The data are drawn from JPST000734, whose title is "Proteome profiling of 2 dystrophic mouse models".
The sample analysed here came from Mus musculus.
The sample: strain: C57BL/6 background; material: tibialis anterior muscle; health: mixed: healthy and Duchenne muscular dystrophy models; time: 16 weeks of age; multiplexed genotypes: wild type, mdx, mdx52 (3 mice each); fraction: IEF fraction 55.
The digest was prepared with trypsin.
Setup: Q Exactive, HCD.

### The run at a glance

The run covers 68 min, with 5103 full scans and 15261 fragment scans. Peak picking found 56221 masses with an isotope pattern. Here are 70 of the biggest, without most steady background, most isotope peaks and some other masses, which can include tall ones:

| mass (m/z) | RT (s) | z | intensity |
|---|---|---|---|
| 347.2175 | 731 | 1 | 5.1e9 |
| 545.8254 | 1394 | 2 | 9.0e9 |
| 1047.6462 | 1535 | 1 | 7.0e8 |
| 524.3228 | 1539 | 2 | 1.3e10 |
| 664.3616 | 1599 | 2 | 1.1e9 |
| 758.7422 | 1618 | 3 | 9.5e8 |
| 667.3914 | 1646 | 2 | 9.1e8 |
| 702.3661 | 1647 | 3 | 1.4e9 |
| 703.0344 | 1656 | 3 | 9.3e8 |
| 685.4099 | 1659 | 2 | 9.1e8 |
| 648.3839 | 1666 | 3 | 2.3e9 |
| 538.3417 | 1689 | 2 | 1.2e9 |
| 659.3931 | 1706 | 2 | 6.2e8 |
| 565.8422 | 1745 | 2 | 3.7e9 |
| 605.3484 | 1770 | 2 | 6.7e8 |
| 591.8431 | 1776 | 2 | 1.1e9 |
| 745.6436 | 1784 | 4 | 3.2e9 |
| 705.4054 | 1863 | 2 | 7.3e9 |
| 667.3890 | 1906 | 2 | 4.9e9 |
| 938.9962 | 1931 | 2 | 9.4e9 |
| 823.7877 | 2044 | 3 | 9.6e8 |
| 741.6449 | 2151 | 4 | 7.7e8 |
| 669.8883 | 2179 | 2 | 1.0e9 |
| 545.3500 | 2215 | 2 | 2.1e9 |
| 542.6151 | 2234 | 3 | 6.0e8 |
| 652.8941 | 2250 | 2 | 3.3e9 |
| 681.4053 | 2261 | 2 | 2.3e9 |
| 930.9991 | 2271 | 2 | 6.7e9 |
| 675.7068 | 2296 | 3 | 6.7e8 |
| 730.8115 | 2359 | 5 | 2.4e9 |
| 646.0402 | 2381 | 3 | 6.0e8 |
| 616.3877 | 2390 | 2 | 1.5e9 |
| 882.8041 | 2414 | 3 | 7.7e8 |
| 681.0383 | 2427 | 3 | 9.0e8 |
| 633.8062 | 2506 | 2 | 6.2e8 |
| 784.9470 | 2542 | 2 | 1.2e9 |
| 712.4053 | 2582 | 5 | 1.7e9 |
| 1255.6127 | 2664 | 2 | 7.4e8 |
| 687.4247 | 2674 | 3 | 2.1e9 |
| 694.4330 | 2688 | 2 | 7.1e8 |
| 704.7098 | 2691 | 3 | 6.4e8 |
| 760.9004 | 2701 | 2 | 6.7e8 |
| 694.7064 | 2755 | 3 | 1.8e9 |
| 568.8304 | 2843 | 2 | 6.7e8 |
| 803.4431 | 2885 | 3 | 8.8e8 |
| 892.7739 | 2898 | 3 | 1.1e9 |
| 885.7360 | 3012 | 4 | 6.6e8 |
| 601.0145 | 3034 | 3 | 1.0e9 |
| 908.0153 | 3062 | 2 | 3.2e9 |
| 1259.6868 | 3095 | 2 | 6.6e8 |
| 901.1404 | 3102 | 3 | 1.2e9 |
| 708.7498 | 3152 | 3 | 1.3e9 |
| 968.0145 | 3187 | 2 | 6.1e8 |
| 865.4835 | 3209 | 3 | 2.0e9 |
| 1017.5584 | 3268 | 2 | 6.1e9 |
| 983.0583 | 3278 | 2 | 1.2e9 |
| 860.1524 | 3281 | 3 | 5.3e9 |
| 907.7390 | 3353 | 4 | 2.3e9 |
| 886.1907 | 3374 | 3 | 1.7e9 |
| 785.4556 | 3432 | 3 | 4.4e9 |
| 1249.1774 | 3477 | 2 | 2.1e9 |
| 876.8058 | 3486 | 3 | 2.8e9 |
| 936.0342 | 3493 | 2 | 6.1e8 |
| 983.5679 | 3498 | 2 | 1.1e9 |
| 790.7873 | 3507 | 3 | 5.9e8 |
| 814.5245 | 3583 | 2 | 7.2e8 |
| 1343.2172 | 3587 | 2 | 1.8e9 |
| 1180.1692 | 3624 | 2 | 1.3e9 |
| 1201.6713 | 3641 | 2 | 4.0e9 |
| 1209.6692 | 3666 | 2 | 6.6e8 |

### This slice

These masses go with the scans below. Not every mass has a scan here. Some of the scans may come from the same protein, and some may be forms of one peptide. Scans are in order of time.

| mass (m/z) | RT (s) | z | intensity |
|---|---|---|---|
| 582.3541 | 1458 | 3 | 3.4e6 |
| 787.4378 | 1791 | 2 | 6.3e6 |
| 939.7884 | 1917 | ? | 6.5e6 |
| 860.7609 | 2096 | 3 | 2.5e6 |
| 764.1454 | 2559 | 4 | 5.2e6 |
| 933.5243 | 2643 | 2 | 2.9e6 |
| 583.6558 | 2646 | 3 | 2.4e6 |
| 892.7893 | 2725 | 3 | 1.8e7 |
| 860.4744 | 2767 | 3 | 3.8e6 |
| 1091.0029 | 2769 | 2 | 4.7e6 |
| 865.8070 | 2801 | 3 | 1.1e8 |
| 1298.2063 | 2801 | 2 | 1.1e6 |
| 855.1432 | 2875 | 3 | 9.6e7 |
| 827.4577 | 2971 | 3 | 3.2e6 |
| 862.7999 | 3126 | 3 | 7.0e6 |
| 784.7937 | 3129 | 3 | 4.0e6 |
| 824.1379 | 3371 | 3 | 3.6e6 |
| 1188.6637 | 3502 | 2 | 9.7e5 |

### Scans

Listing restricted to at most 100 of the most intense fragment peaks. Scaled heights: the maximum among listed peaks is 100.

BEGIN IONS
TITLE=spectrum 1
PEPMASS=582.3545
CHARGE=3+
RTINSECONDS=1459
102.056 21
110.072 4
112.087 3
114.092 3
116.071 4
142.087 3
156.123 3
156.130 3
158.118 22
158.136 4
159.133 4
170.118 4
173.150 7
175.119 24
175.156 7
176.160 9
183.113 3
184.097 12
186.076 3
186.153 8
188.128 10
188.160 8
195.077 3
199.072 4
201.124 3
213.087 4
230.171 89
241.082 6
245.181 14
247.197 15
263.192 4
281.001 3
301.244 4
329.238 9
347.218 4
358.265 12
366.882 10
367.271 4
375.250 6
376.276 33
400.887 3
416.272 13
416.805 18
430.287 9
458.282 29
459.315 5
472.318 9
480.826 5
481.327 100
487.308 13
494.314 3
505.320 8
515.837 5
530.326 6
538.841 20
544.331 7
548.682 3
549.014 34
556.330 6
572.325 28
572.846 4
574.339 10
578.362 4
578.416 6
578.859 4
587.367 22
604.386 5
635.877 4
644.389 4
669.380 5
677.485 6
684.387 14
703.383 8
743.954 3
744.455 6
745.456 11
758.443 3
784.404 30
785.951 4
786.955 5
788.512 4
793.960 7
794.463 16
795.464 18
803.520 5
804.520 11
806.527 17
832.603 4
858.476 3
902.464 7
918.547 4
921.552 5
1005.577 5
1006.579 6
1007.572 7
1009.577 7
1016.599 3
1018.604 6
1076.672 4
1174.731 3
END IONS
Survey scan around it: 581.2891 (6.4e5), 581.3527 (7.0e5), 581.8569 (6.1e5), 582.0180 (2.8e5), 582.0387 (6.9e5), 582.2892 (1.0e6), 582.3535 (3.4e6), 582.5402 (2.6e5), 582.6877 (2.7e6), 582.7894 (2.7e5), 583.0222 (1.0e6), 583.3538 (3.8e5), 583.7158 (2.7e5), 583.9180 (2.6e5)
Ions assigned:
376.28,y1
367.27,y2++
832.60,y3
416.81,y3++
481.33,y4++
1076.67,y5
538.84,y5++
587.37,y6++
644.39,y7++
458.28,b1
572.33,b2
669.38,b3
784.40,b4
358.27,y1-H2O
472.32,y4-H2O++
530.33,y5-NH3++
578.36,y6-H2O++
635.88,y7-NH3++
430.29,a1
544.33,a2
102.06,Imm-E
230.17,intact tag
578.86,y6-H2O++ isotope
Putative peptide: [+229.1629]-K[+100.0160]NPDEVK[+229.1629]K[+229.1629]
Confidence in the match: 90%
From: Parvalbumin alpha (Pvalb, P32848)

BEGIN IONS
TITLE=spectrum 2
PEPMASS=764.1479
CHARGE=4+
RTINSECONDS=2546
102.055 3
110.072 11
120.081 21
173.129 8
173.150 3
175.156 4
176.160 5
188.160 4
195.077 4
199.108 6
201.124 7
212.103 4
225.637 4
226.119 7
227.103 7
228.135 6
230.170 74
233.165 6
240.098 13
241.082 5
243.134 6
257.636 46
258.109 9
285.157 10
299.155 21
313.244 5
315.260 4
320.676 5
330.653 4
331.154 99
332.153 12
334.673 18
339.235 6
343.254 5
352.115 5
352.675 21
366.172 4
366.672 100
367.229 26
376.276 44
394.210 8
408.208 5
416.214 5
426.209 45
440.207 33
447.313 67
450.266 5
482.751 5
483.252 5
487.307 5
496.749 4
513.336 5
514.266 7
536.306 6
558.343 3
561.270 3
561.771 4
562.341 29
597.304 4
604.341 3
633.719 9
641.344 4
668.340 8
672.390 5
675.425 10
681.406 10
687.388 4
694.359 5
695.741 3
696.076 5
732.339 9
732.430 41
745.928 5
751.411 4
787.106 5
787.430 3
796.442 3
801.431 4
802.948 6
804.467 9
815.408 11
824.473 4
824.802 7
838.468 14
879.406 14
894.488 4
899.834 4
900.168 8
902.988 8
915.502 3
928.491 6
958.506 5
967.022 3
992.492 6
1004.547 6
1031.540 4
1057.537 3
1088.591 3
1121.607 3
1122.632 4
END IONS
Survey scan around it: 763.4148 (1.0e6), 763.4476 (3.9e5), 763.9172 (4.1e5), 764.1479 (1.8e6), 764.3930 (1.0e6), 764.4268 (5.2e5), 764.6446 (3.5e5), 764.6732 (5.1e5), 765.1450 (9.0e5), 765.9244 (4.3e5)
Ions assigned:
376.28,y1
447.31,y2
562.34,y3
675.43,y4
804.47,y5
1004.55,y7
681.41,y8++
745.93,y9++
802.95,y10++
838.47,y11++
902.99,y12++
967.02,y13++
1031.54,y14++
367.23,b1
514.27,b2
257.64,b2++
331.15,b3++
732.34,b4
366.67,b4++
879.41,b5
440.21,b5++
992.49,b6
496.75,b6++
561.27,b7++
915.50,y6-H2O
958.51,y13-NH3++
450.27,b2-CH4SO
597.30,b3-CH4SO
668.34,b4-CH4SO
815.41,b5-CH4SO
928.49,b6-CH4SO
1057.54,b7-CH4SO
339.24,a1
240.10,internal-EQ-H2O
243.13,internal-IE
258.11,internal-EQ
487.31,internal-EK[+229.1629]
558.34,internal-EK[+229.1629]A
672.39,internal-ANEK[+229.1629]
687.39,internal-EK[+229.1629]AE
102.06,Imm-E
110.07,Imm-H
120.08,Imm-F
230.17,intact tag
561.77,b7++ isotope
Putative peptide: [+229.1629]-HM[+15.9949]M[+15.9949]AFIEQEANEK[+229.1629]AEEIDAK[+229.1629]
Confidence in the match: 99%
From: V-type proton ATPase subunit E 1 (Atp6v1e1, P50518) (or a close relative)

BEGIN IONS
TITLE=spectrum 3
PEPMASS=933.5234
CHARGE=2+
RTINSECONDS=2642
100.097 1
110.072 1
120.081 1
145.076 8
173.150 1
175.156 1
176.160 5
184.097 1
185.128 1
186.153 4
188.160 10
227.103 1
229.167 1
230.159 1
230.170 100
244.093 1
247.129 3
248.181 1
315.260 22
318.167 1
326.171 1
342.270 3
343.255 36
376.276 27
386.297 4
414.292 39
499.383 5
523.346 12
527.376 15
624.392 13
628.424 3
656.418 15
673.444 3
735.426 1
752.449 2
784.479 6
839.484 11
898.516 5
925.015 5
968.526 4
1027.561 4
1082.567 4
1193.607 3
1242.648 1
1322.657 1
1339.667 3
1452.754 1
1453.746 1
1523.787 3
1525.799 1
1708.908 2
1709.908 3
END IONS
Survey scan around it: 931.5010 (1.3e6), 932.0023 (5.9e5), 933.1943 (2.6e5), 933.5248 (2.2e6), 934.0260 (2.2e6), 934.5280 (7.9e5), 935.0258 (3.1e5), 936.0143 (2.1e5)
Ions assigned:
376.28,y1
523.35,y2
624.39,y3
752.45,y4
839.48,y5
968.53,y6
1082.57,y7
1339.67,y9
1452.75,y10
1523.79,y11
343.26,b1
414.29,b2
527.38,b3
656.42,b4
784.48,b5
898.52,b6
1027.56,b7
1242.65,b9
735.43,y4-NH3
1193.61,y8-NH3
1322.66,y9-NH3
315.26,a1
386.30,a2
499.38,a3
628.42,a4
925.02,precursor-NH3++
185.13,internal-AL
244.09,internal-NE
120.08,Imm-F
230.17,intact tag
1453.75,y10 isotope
Putative peptide: [+229.1629]-IALEQNESQTFK[+229.1629]
Confidence in the match: 99%
From: Kinesin-like protein KIF13A (Kif13a, Q9EQW7)

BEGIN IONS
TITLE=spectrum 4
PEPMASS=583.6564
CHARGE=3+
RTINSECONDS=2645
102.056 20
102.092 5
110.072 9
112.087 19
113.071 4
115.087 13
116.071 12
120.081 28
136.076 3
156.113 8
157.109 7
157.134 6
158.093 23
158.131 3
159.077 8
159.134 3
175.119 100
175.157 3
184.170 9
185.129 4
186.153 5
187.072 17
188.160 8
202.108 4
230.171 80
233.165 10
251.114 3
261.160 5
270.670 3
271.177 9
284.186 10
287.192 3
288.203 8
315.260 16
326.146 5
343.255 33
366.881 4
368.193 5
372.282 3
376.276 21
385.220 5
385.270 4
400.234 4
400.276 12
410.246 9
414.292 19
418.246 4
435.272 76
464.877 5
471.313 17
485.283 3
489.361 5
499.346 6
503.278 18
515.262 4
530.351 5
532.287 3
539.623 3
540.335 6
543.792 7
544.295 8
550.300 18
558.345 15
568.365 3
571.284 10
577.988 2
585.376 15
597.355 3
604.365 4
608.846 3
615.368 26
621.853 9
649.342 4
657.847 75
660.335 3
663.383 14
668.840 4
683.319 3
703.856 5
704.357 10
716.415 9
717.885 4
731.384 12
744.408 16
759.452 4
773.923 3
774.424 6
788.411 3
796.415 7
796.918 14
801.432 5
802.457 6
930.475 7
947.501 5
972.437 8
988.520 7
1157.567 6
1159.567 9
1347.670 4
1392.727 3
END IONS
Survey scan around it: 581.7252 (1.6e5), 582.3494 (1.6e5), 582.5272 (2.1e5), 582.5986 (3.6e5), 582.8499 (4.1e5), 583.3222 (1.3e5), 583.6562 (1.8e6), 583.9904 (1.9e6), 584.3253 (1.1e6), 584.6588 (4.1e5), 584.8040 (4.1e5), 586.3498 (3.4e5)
Ions assigned:
175.12,y1
288.20,y2
435.27,y3
550.30,y4
663.38,y5
410.25,y6++
503.28,y8++
703.86,y13++
343.26,b1
414.29,b2
471.31,b3
558.35,b4
615.37,b5
744.41,b6
801.43,b7
930.48,b8
543.79,b9++
657.85,b11++
731.38,b12++
157.11,y1-H2O
158.09,y1-NH3
271.18,y2-NH3
418.25,y3-NH3
532.29,y4-H2O
802.46,y6-NH3
988.52,y8-NH3
540.34,b4-H2O
597.36,b5-H2O
315.26,a1
530.35,a4
716.42,a6
159.08,internal-GE-CO
187.07,internal-GE
233.17,internal-FL-CO
261.16,internal-FL
385.22,internal-RLD
102.06,Imm-E
112.09,Imm-R-NH3
120.08,Imm-F
230.17,intact tag
544.30,b9++ isotope
Putative peptide: [+229.1629]-LAGSGEGERLDFLR
Confidence in the match: 99%
From: Geranylgeranyl transferase type-1 subunit beta (Pggt1b, Q8BUY9)

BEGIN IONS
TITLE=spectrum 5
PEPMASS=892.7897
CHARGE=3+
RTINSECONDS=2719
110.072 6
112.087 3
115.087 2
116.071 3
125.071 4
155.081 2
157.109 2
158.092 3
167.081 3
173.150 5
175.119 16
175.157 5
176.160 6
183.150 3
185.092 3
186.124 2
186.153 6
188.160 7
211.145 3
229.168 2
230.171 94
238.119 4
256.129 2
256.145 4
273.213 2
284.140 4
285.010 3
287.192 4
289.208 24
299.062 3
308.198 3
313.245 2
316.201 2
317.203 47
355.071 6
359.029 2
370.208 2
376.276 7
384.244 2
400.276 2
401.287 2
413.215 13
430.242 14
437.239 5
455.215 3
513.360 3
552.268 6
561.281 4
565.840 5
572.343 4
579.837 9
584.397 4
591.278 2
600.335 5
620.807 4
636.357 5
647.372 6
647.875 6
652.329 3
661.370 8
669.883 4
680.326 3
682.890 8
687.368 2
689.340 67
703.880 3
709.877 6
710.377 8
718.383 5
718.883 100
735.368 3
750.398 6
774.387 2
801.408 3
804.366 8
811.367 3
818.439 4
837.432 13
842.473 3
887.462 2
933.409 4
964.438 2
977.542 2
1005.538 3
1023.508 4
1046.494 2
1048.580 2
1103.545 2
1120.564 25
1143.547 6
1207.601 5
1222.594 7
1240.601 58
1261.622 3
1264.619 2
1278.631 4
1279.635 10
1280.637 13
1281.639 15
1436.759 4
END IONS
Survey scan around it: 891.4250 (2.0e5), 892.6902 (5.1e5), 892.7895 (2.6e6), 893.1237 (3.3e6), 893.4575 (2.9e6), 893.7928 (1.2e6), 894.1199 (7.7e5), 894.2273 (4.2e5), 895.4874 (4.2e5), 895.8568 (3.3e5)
Ions assigned:
175.12,y1
430.24,y4
561.28,y5
689.34,y7
804.37,y8
933.41,y9
1046.49,y10
1143.55,y11
1240.60,y12
620.81,y12++
317.20,b1
600.34,b3
687.37,b4
801.41,b5
579.84,b6++
661.37,b7++
1436.76,b8
718.88,b8++
157.11,y1-H2O
158.09,y1-NH3
413.22,y4-NH3
1222.59,y12-H2O
709.88,b8-H2O++
710.38,b8-NH3++
1207.60,b18-NH3++
289.21,a1
572.34,a3
167.08,internal-PS-H2O
183.15,internal-PL-CO
185.09,internal-PS
211.15,internal-PL
238.12,internal-PSA-H2O
256.13,internal-PSA
256.15,internal-PW-CO
284.14,internal-PW
308.20,internal-PPL
437.24,internal-PPLE
455.22,internal-PLED
552.27,internal-PPLED
636.36,internal-K[+229.1629]YD
750.40,internal-NK[+229.1629]YD
842.47,internal-PWSNK[+229.1629]
1005.54,internal-PWSNK[+229.1629]Y
112.09,Imm-R-NH3
230.17,intact tag
Putative peptide: [+229.1629]-SPWSNK[+229.1629]YDPPLEDGAMPSAR
Confidence in the match: 99%
From: F-actin-capping protein subunit beta (Capzb, P47757)

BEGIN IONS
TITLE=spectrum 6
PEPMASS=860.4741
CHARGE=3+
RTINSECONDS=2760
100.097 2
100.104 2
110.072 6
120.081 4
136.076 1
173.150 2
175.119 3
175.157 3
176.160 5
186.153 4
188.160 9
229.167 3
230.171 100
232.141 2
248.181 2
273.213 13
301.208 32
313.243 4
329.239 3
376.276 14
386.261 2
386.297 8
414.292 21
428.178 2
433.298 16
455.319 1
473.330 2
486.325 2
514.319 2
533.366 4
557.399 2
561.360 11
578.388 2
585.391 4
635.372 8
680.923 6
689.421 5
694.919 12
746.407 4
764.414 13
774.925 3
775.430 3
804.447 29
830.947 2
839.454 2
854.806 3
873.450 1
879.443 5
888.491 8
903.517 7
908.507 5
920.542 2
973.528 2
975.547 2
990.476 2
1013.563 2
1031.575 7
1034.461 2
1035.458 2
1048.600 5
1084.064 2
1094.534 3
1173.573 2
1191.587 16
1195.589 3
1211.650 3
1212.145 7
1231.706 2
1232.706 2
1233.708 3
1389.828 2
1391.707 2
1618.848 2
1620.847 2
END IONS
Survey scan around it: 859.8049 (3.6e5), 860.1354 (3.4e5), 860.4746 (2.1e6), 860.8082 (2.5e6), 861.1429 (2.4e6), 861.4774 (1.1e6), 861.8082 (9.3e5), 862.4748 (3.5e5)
Ions assigned:
376.28,y1
433.30,y2
635.37,y3
764.41,y4
879.44,y5
1094.53,y7
1191.59,y8
774.93,y9++
888.49,y11++
301.21,b1
414.29,b2
561.36,b3
689.42,b4
804.45,b5
903.52,b6
1031.58,b7
694.92,b8++
908.51,b12++
746.41,y4-H2O
990.48,y6-NH3
1173.57,y8-H2O
1013.56,b7-H2O
273.21,a1
386.30,a2
533.37,a3
854.81,precursor-NH3+++
428.18,internal-PSQD
455.32,internal-K[+229.1629]P
486.33,internal-QK[+229.1629]
585.39,internal-VQK[+229.1629]
120.08,Imm-F
230.17,intact tag
775.43,y9++ isotope
Putative peptide: [+229.1629]-ALFQDVQK[+229.1629]PSQDEW[+15.9949]GK[+229.1629]
Confidence in the match: 90%
From: Ferritin light chain 1 (Ftl1, P29391)

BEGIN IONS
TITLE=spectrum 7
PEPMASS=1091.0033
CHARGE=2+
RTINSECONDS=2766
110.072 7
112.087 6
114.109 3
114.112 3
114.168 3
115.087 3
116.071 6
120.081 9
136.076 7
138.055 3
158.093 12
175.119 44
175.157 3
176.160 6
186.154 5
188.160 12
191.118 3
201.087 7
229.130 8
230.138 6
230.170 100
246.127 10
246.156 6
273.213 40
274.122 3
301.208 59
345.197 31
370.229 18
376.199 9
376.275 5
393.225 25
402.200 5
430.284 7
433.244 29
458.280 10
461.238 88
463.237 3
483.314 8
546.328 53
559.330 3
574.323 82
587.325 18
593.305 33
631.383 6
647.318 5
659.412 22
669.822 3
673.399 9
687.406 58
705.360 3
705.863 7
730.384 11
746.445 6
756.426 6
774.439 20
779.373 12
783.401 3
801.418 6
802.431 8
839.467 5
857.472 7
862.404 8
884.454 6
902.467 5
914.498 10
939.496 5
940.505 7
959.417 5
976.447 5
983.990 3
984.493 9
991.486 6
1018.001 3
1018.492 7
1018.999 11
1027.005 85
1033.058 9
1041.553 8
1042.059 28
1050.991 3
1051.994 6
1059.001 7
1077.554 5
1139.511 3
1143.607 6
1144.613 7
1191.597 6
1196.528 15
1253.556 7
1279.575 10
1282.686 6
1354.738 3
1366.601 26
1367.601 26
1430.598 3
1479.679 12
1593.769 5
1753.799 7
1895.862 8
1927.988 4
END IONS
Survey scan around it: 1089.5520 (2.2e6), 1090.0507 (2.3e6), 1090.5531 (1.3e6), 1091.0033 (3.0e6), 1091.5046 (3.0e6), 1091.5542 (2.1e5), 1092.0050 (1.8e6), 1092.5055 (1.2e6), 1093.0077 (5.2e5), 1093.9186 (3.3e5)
Ions assigned:
175.12,y1
246.16,y2
393.23,y3
593.31,y5
779.37,y7
301.21,b1
461.24,b2
574.32,b3
687.41,b4
774.44,b5
158.09,y1-NH3
229.13,y2-NH3
376.20,y3-NH3
862.40,y8-CH4SO
976.45,y9-CH4SO
1139.51,y10-CH4SO
1196.53,y11-CH4SO
1430.60,y13-CH4SO
756.43,b5-H2O
857.47,b6-CH4SO
914.50,b7-CH4SO
1077.55,b8-CH4SO
1191.60,b9-CH4SO
273.21,a1
433.24,a2
546.33,a3
659.41,a4
746.45,a5
1059.00,precursor-CH4SO++
201.09,internal-EA
246.13,internal-C[+57.0215]L-CO
274.12,internal-C[+57.0215]L
112.09,Imm-R-NH3
120.08,Imm-F
136.08,Imm-Y
230.17,intact tag
Putative peptide: [+229.1629]-AC[+57.0215]LISM[+15.9949]GYNM[+15.9949]GEAEFAR
Confidence in the match: 99%
From: F-actin cross-linking protein (Actn1, A1BN54)

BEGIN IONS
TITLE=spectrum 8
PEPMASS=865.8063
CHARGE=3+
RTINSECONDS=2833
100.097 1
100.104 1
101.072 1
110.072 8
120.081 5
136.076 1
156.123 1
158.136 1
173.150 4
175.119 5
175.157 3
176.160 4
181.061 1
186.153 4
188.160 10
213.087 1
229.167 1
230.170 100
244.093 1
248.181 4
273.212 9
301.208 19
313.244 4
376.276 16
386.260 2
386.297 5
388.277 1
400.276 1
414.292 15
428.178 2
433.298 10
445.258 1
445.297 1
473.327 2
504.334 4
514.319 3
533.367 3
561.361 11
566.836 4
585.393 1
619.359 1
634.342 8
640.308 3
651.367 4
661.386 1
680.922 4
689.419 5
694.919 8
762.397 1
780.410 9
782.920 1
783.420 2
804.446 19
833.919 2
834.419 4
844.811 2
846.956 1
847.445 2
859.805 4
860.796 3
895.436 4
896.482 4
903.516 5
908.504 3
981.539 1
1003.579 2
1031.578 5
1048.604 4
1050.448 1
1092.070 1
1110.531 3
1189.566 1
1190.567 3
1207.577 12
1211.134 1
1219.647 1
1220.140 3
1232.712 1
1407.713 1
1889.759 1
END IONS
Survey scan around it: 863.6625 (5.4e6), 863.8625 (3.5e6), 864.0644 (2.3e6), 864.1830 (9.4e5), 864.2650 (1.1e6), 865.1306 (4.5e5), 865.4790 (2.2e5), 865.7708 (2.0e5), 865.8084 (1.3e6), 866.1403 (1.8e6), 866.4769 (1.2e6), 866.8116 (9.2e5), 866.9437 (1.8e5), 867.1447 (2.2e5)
Against scan 6, this peptide measures about 16.00 Da heavier. Shared peaks include that scan's b4, b5, b6, b7, b8++, b12++, y1 and y2. Shifted by that mass: scan 6's y3 to 651.37, y4 to 780.41, y5 to 895.44, y7 to 1110.53, y8 to 1207.58.
Ions assigned:
376.28,y1
433.30,y2
651.37,y3
780.41,y4
895.44,y5
1110.53,y7
1207.58,y8
782.92,y9++
846.96,y10++
896.48,y11++
301.21,b1
414.29,b2
561.36,b3
689.42,b4
804.45,b5
903.52,b6
1031.58,b7
694.92,b8++
908.50,b12++
634.34,y3-NH3
762.40,y4-H2O
1189.57,y8-H2O
273.21,a1
386.30,a2
533.37,a3
1003.58,a7
859.81,precursor-H2O+++
244.09,internal-QD
428.18,internal-PSQD
585.39,internal-VQK[+229.1629]
101.07,Imm-Q
120.08,Imm-F
230.17,intact tag
783.42,y9++ isotope
Putative peptide: [+229.1629]-ALFQDVQK[+229.1629]PSQDEW[+31.9898]GK[+229.1629]
Confidence in the match: 90%
From: Ferritin light chain 1 (Ftl1, P29391)

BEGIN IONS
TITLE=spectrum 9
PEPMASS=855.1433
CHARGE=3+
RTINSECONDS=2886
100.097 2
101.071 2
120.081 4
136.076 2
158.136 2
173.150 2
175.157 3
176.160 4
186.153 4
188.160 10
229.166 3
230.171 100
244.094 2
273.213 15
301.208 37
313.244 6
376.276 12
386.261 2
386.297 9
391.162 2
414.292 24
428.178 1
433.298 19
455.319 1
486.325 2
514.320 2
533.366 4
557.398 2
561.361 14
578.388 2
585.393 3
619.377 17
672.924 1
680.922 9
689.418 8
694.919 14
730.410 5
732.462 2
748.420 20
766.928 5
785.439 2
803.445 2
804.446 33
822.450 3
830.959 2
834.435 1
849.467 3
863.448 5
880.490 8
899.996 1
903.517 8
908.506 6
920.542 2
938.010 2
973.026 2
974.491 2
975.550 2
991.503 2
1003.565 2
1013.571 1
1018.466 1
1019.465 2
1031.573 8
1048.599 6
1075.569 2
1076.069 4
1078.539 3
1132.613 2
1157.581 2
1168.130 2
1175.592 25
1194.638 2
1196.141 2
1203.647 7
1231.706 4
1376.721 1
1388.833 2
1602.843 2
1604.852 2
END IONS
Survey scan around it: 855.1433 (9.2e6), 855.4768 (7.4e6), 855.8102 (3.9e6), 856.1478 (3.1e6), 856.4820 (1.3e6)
Against scan 6, this peptide measures about 15.99 Da lighter. The peaks in common include that scan's b4, b5, b6, b7, b8++, b12++, y1 and y2. Moved by the same mass: that scan's y3 to 619.38, y4 to 748.42, y5 to 863.45, y7 to 1078.54, y8 to 1175.59.
Ions assigned:
376.28,y1
433.30,y2
619.38,y3
748.42,y4
863.45,y5
991.50,y6
1078.54,y7
1175.59,y8
766.93,y9++
830.96,y10++
880.49,y11++
938.01,y12++
1075.57,y14++
301.21,b1
414.29,b2
561.36,b3
689.42,b4
804.45,b5
903.52,b6
1031.57,b7
1388.83,b8
694.92,b8++
908.51,b12++
973.03,b13++
730.41,y4-H2O
1157.58,y8-H2O
822.45,y10-NH3++
1013.57,b7-H2O
900.00,b12-NH3++
273.21,a1
386.30,a2
533.37,a3
849.47,precursor-NH3+++
244.09,internal-QD
391.16,internal-FQD
428.18,internal-PSQD
455.32,internal-K[+229.1629]P
486.33,internal-QK[+229.1629]
585.39,internal-VQK[+229.1629]
101.07,Imm-Q
120.08,Imm-F
230.17,intact tag
1076.07,y14++ isotope
Putative peptide: [+229.1629]-ALFQDVQK[+229.1629]PSQDEWGK[+229.1629]
Confidence in the match: 99%
From: Ferritin light chain 1 (Ftl1, P29391)

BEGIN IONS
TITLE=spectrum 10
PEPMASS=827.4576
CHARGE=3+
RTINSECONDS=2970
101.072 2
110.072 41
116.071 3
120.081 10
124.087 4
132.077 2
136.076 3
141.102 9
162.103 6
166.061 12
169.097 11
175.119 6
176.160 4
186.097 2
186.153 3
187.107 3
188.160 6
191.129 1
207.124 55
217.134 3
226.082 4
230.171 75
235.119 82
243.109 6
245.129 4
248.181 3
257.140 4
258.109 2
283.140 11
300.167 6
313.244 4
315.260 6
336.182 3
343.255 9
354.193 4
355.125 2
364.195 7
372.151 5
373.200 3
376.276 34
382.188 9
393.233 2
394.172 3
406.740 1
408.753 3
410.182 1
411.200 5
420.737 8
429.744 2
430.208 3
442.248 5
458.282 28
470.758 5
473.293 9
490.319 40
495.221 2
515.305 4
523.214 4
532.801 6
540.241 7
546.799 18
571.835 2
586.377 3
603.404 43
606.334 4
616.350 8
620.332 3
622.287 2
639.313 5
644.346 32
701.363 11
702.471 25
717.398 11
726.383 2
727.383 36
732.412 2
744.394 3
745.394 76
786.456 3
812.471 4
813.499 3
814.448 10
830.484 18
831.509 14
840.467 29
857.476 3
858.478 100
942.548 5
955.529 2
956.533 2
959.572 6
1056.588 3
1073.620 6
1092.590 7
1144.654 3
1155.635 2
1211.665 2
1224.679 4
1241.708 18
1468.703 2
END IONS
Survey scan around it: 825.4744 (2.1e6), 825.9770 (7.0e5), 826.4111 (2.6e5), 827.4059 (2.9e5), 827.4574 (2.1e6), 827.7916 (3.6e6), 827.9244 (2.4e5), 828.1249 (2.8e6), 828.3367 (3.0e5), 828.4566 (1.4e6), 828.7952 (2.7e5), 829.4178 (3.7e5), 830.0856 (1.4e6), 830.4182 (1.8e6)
Ions assigned:
376.28,y1
490.32,y2
603.40,y3
702.47,y4
831.51,y5
959.57,y6
1073.62,y7
1144.65,y8
1241.71,y9
343.26,b1
458.28,b2
515.31,b3
644.35,b4
745.39,b5
858.48,b6
955.53,b7
1092.59,b8
546.80,b8++
620.33,b9++
473.29,y2-NH3
586.38,y3-NH3
813.50,y5-H2O
942.55,y6-NH3
1056.59,y7-NH3
1224.68,y9-NH3
727.38,b5-H2O
840.47,b6-H2O
315.26,a1
616.35,a4
717.40,a5
830.48,a6
141.10,internal-PA-CO
169.10,internal-PA
207.12,internal-PH-CO
217.13,internal-FP-CO
235.12,internal-PH
243.11,internal-NQ
245.13,internal-FP
258.11,internal-QE
283.14,internal-PAN
372.15,internal-NQE
382.19,internal-PHF
411.20,internal-PANQ
430.21,internal-FPAN
540.24,internal-PANQE
639.31,internal-PANQEV
101.07,Imm-Q
110.07,Imm-H
120.08,Imm-F
230.17,intact tag
956.53,b7 isotope
Putative peptide: [+229.1629]-LDGETIPHFPANQEVLNK[+229.1629]
Confidence in the match: 99%
From: Adenylosuccinate synthetase isozyme 2 (Adss2, P46664)

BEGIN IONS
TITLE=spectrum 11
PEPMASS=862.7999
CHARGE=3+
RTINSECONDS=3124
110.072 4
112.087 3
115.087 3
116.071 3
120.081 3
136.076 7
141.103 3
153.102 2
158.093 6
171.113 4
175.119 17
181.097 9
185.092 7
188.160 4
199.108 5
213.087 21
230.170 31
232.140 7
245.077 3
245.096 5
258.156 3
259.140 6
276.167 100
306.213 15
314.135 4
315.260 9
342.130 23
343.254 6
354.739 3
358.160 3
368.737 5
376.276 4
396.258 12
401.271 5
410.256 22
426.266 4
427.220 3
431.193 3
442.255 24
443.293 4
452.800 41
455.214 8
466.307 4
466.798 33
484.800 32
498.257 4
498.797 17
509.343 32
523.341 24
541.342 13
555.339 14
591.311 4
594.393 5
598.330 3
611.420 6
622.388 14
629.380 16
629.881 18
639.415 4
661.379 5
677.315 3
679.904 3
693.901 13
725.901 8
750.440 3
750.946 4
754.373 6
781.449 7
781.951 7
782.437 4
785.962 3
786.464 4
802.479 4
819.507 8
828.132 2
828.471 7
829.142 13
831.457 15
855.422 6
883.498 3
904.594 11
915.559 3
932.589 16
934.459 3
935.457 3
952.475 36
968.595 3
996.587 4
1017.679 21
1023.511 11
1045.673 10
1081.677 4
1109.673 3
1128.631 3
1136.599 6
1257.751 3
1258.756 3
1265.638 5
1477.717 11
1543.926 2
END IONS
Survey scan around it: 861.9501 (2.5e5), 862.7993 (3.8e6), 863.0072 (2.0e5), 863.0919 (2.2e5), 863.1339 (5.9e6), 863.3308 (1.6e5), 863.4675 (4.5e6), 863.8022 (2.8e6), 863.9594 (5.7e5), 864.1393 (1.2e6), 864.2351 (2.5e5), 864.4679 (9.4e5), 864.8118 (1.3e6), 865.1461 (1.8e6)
Ions assigned:
175.12,y1
276.17,y2
591.31,y5
754.37,y6
855.42,y7
952.48,y8
1023.51,y9
1136.60,y10
1265.64,y11
1477.72,y13
443.29,b2
639.42,b4
368.74,b5++
883.50,b6
442.26,b6++
996.59,b7
498.80,b7++
1109.67,b8
555.34,b8++
661.38,b10++
725.90,b11++
782.44,b12++
158.09,y1-NH3
258.16,y2-H2O
259.14,y2-NH3
934.46,y8-H2O
426.27,b2-NH3
622.39,b4-NH3
819.51,b6-CH4SO
932.59,b7-CH4SO
1045.67,b8-CH4SO
1257.75,b10-CH4SO
611.42,a4
968.60,a7
1081.68,a8
342.13,internal-PDE
358.16,internal-DEL
455.21,internal-IPDE
677.32,internal-PTYSLD
112.09,Imm-R-NH3
136.08,Imm-Y
230.17,intact tag
935.46,y8-H2O isotope
1258.76,b10-CH4SO isotope
Putative peptide: [+229.1629]-GRPVPM[+15.9949]LIPDELAPTYSLDTR
Confidence in the match: 99%
From: Echinoderm microtubule-associated protein-like 2 (Eml2, Q7TNG5)

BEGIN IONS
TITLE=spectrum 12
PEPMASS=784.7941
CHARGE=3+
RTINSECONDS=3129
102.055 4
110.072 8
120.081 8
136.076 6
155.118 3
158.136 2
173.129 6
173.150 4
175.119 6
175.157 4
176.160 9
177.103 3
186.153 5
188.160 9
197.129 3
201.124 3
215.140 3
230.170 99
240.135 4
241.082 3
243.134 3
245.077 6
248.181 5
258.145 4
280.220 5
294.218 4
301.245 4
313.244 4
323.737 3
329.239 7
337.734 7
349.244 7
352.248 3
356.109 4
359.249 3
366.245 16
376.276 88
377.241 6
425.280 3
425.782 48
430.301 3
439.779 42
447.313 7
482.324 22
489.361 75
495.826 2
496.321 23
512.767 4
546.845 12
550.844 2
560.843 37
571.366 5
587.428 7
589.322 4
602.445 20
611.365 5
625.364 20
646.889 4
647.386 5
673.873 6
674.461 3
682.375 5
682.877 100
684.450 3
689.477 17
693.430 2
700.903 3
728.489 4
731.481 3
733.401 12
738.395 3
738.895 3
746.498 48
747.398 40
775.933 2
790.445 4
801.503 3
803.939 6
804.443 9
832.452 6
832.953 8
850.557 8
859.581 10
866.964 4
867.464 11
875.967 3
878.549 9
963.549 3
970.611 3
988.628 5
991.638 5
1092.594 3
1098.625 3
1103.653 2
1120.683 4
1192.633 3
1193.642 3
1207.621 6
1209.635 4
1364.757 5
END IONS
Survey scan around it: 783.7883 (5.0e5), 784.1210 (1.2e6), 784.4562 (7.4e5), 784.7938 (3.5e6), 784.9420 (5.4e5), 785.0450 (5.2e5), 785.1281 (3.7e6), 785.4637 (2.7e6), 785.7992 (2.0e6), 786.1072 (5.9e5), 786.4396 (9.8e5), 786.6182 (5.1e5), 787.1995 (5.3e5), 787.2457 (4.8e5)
Ions assigned:
376.28,y1
489.36,y2
602.45,y3
689.48,y4
746.50,y5
859.58,y6
988.63,y7
1103.65,y8
589.32,y14+++
587.43,b1
294.22,b1++
674.46,b2
337.73,b2++
731.48,b3
366.25,b3++
878.55,b4
439.78,b4++
991.64,b5
496.32,b5++
1120.68,b6
560.84,b6++
625.36,b7++
1364.76,b8
682.88,b8++
747.40,b9++
803.94,b10++
832.45,b11++
875.97,b12++
359.25,y1-NH3
728.49,y5-H2O
970.61,y7-H2O
673.87,b8-H2O++
738.40,b9-H2O++
866.96,b12-H2O++
850.56,a4
173.13,internal-SI-CO
201.12,internal-SI
215.14,internal-IE-CO
240.14,internal-LGS-H2O
243.13,internal-IE
245.08,internal-ED
258.15,internal-LGS
102.06,Imm-E
120.08,Imm-F
230.17,intact tag
738.90,b9-H2O++ isotope
804.44,b10++ isotope
832.95,b11++ isotope
Putative peptide: [+229.1629]-K[+229.1629]SGFIEEDELGSILK[+229.1629]
Confidence in the match: 99%
From: Parvalbumin alpha (Pvalb, P32848)

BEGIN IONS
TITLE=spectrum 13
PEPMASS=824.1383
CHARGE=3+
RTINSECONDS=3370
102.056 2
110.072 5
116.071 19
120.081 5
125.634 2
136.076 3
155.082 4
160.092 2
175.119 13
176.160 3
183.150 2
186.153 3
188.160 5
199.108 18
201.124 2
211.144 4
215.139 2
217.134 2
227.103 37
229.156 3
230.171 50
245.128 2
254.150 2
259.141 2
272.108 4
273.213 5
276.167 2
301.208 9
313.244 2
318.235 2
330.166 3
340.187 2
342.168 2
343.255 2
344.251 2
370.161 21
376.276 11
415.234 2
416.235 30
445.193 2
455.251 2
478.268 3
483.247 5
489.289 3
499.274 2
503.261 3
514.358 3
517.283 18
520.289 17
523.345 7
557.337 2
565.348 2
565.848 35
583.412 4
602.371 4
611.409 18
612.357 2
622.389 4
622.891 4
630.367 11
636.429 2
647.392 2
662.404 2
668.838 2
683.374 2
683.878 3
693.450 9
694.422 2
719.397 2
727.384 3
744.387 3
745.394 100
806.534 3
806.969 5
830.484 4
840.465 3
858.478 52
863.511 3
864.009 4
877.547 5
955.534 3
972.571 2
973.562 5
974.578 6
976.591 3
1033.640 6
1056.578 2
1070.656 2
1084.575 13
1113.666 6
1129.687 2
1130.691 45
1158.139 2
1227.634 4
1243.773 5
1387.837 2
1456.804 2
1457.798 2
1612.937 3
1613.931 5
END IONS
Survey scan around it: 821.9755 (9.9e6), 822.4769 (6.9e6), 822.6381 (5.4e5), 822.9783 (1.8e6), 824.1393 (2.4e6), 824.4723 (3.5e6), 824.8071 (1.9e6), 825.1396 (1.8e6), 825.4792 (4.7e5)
Ions assigned:
175.12,y1
276.17,y2
520.29,y4
877.55,y5
1033.64,y7
1130.69,y8
565.85,y8++
1243.77,y9
622.39,y9++
1612.94,y12
806.97,y12++
863.51,y13++
301.21,b1
416.24,b2
517.28,b3
630.37,b4
745.39,b5
858.48,b6
955.53,b7
1084.58,b8
1227.63,b9
259.14,y2-NH3
503.26,y4-NH3
1113.67,y8-NH3
557.34,y8-NH3++
499.27,b3-H2O
612.36,b4-H2O
727.38,b5-H2O
840.47,b6-H2O
273.21,a1
489.29,a3
602.37,a4
830.48,a6
1056.58,a8
155.08,internal-PG
183.15,internal-LP-CO
199.11,internal-PE-CO
211.14,internal-LP
215.14,internal-TL
217.13,internal-PF-CO
227.10,internal-PE
245.13,internal-PF
254.15,internal-PGV
330.17,internal-DTL
340.19,internal-LPE
370.16,internal-PEE[+14.0157]
445.19,internal-DTLD
483.25,internal-LPEE[+14.0157]
514.36,internal-GVK[+229.1629]
611.41,internal-PGVK[+229.1629]
102.06,Imm-E
120.08,Imm-F
230.17,intact tag
622.89,y9++ isotope
864.01,y13++ isotope
1613.93,y12 isotope
Putative peptide: [+229.1629]-ADTLDLPEE[+14.0157]LPGVK[+229.1629]PFTR
Confidence in the match: 85%
Other contenders: another sequence or form [15%]
From: Methylmalonyl-CoA mutase, mitochondrial (Mmut, P16332)

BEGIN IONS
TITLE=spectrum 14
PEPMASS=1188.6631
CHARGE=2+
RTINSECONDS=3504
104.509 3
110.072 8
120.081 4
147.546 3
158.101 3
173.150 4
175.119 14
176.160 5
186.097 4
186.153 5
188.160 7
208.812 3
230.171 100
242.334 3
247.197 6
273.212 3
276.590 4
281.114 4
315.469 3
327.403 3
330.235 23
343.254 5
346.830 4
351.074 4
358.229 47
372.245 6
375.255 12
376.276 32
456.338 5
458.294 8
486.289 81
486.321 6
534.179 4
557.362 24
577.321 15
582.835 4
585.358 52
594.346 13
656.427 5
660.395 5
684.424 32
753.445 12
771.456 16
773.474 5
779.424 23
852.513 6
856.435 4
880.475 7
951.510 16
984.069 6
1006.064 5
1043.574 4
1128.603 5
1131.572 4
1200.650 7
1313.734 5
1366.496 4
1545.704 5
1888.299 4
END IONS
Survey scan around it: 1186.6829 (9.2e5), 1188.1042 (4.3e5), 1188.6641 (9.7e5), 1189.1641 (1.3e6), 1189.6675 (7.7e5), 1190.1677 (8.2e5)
Ions assigned:
376.28,y1
594.35,y2
779.42,y4
880.48,y5
951.51,y6
358.23,b1
486.29,b2
585.36,b3
684.42,b4
771.46,b5
1128.60,b8
577.32,y2-NH3
753.45,b5-H2O
852.51,b6-H2O
330.24,a1
458.29,a2
557.36,a3
656.43,a4
230.17,intact tag
Putative peptide: [+229.1629]-QQVVSVEEALLATGQW[+31.9898]K[+229.1629]
Confidence in the match: 90%
From: Thrombospondin-1 (Thbs1, P35441)

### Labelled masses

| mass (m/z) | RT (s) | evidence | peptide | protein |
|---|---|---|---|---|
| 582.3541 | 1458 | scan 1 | [+229.1629]-K[+100.0160]NPDEVK[+229.1629]K[+229.1629] | Pvalb |
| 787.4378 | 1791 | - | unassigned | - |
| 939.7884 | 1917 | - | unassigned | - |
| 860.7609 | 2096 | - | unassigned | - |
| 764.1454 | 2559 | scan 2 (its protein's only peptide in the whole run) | [+229.1629]-HM[+15.9949]M[+15.9949]AFIEQEANEK[+229.1629]AEEIDAK[+229.1629] | Atp6v1e1 (or a close relative) (rests on one peptide) |
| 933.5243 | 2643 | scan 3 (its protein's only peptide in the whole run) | [+229.1629]-IALEQNESQTFK[+229.1629] | Kif13a (rests on one peptide) |
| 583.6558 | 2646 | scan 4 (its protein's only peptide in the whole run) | [+229.1629]-LAGSGEGERLDFLR | Pggt1b (rests on one peptide) |
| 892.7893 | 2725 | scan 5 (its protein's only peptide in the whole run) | [+229.1629]-SPWSNK[+229.1629]YDPPLEDGAMPSAR | Capzb (rests on one peptide) |
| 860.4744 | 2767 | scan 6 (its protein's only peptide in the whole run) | [+229.1629]-ALFQDVQK[+229.1629]PSQDEW[+15.9949]GK[+229.1629] | Ftl1 (rests on one peptide) |
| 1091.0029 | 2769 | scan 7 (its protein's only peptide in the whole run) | [+229.1629]-AC[+57.0215]LISM[+15.9949]GYNM[+15.9949]GEAEFAR | Actn1 (rests on one peptide) |
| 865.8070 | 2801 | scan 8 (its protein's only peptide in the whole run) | [+229.1629]-ALFQDVQK[+229.1629]PSQDEW[+31.9898]GK[+229.1629] | Ftl1 (rests on one peptide) |
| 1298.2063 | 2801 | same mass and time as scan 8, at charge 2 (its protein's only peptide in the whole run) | [+229.1629]-ALFQDVQK[+229.1629]PSQDEW[+31.9898]GK[+229.1629] | Ftl1 (rests on one peptide) |
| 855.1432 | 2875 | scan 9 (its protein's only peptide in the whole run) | [+229.1629]-ALFQDVQK[+229.1629]PSQDEWGK[+229.1629] | Ftl1 (rests on one peptide) |
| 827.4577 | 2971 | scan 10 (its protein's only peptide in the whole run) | [+229.1629]-LDGETIPHFPANQEVLNK[+229.1629] | Adss2 (rests on one peptide) |
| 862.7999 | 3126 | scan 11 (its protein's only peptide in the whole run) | [+229.1629]-GRPVPM[+15.9949]LIPDELAPTYSLDTR | Eml2 (rests on one peptide) |
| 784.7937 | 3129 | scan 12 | [+229.1629]-K[+229.1629]SGFIEEDELGSILK[+229.1629] | Pvalb |
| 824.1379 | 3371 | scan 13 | [+229.1629]-ADTLDLPEE[+14.0157]LPGVK[+229.1629]PFTR | Mmut |
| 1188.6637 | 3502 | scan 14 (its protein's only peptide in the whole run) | [+229.1629]-QQVVSVEEALLATGQW[+31.9898]K[+229.1629] | Thbs1 (rests on one peptide) |

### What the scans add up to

- Scans 1 and 12: 2 peptides of Parvalbumin alpha (Pvalb, P32848). These scans cover residues 39-46 and 55-69 of its 110 residues.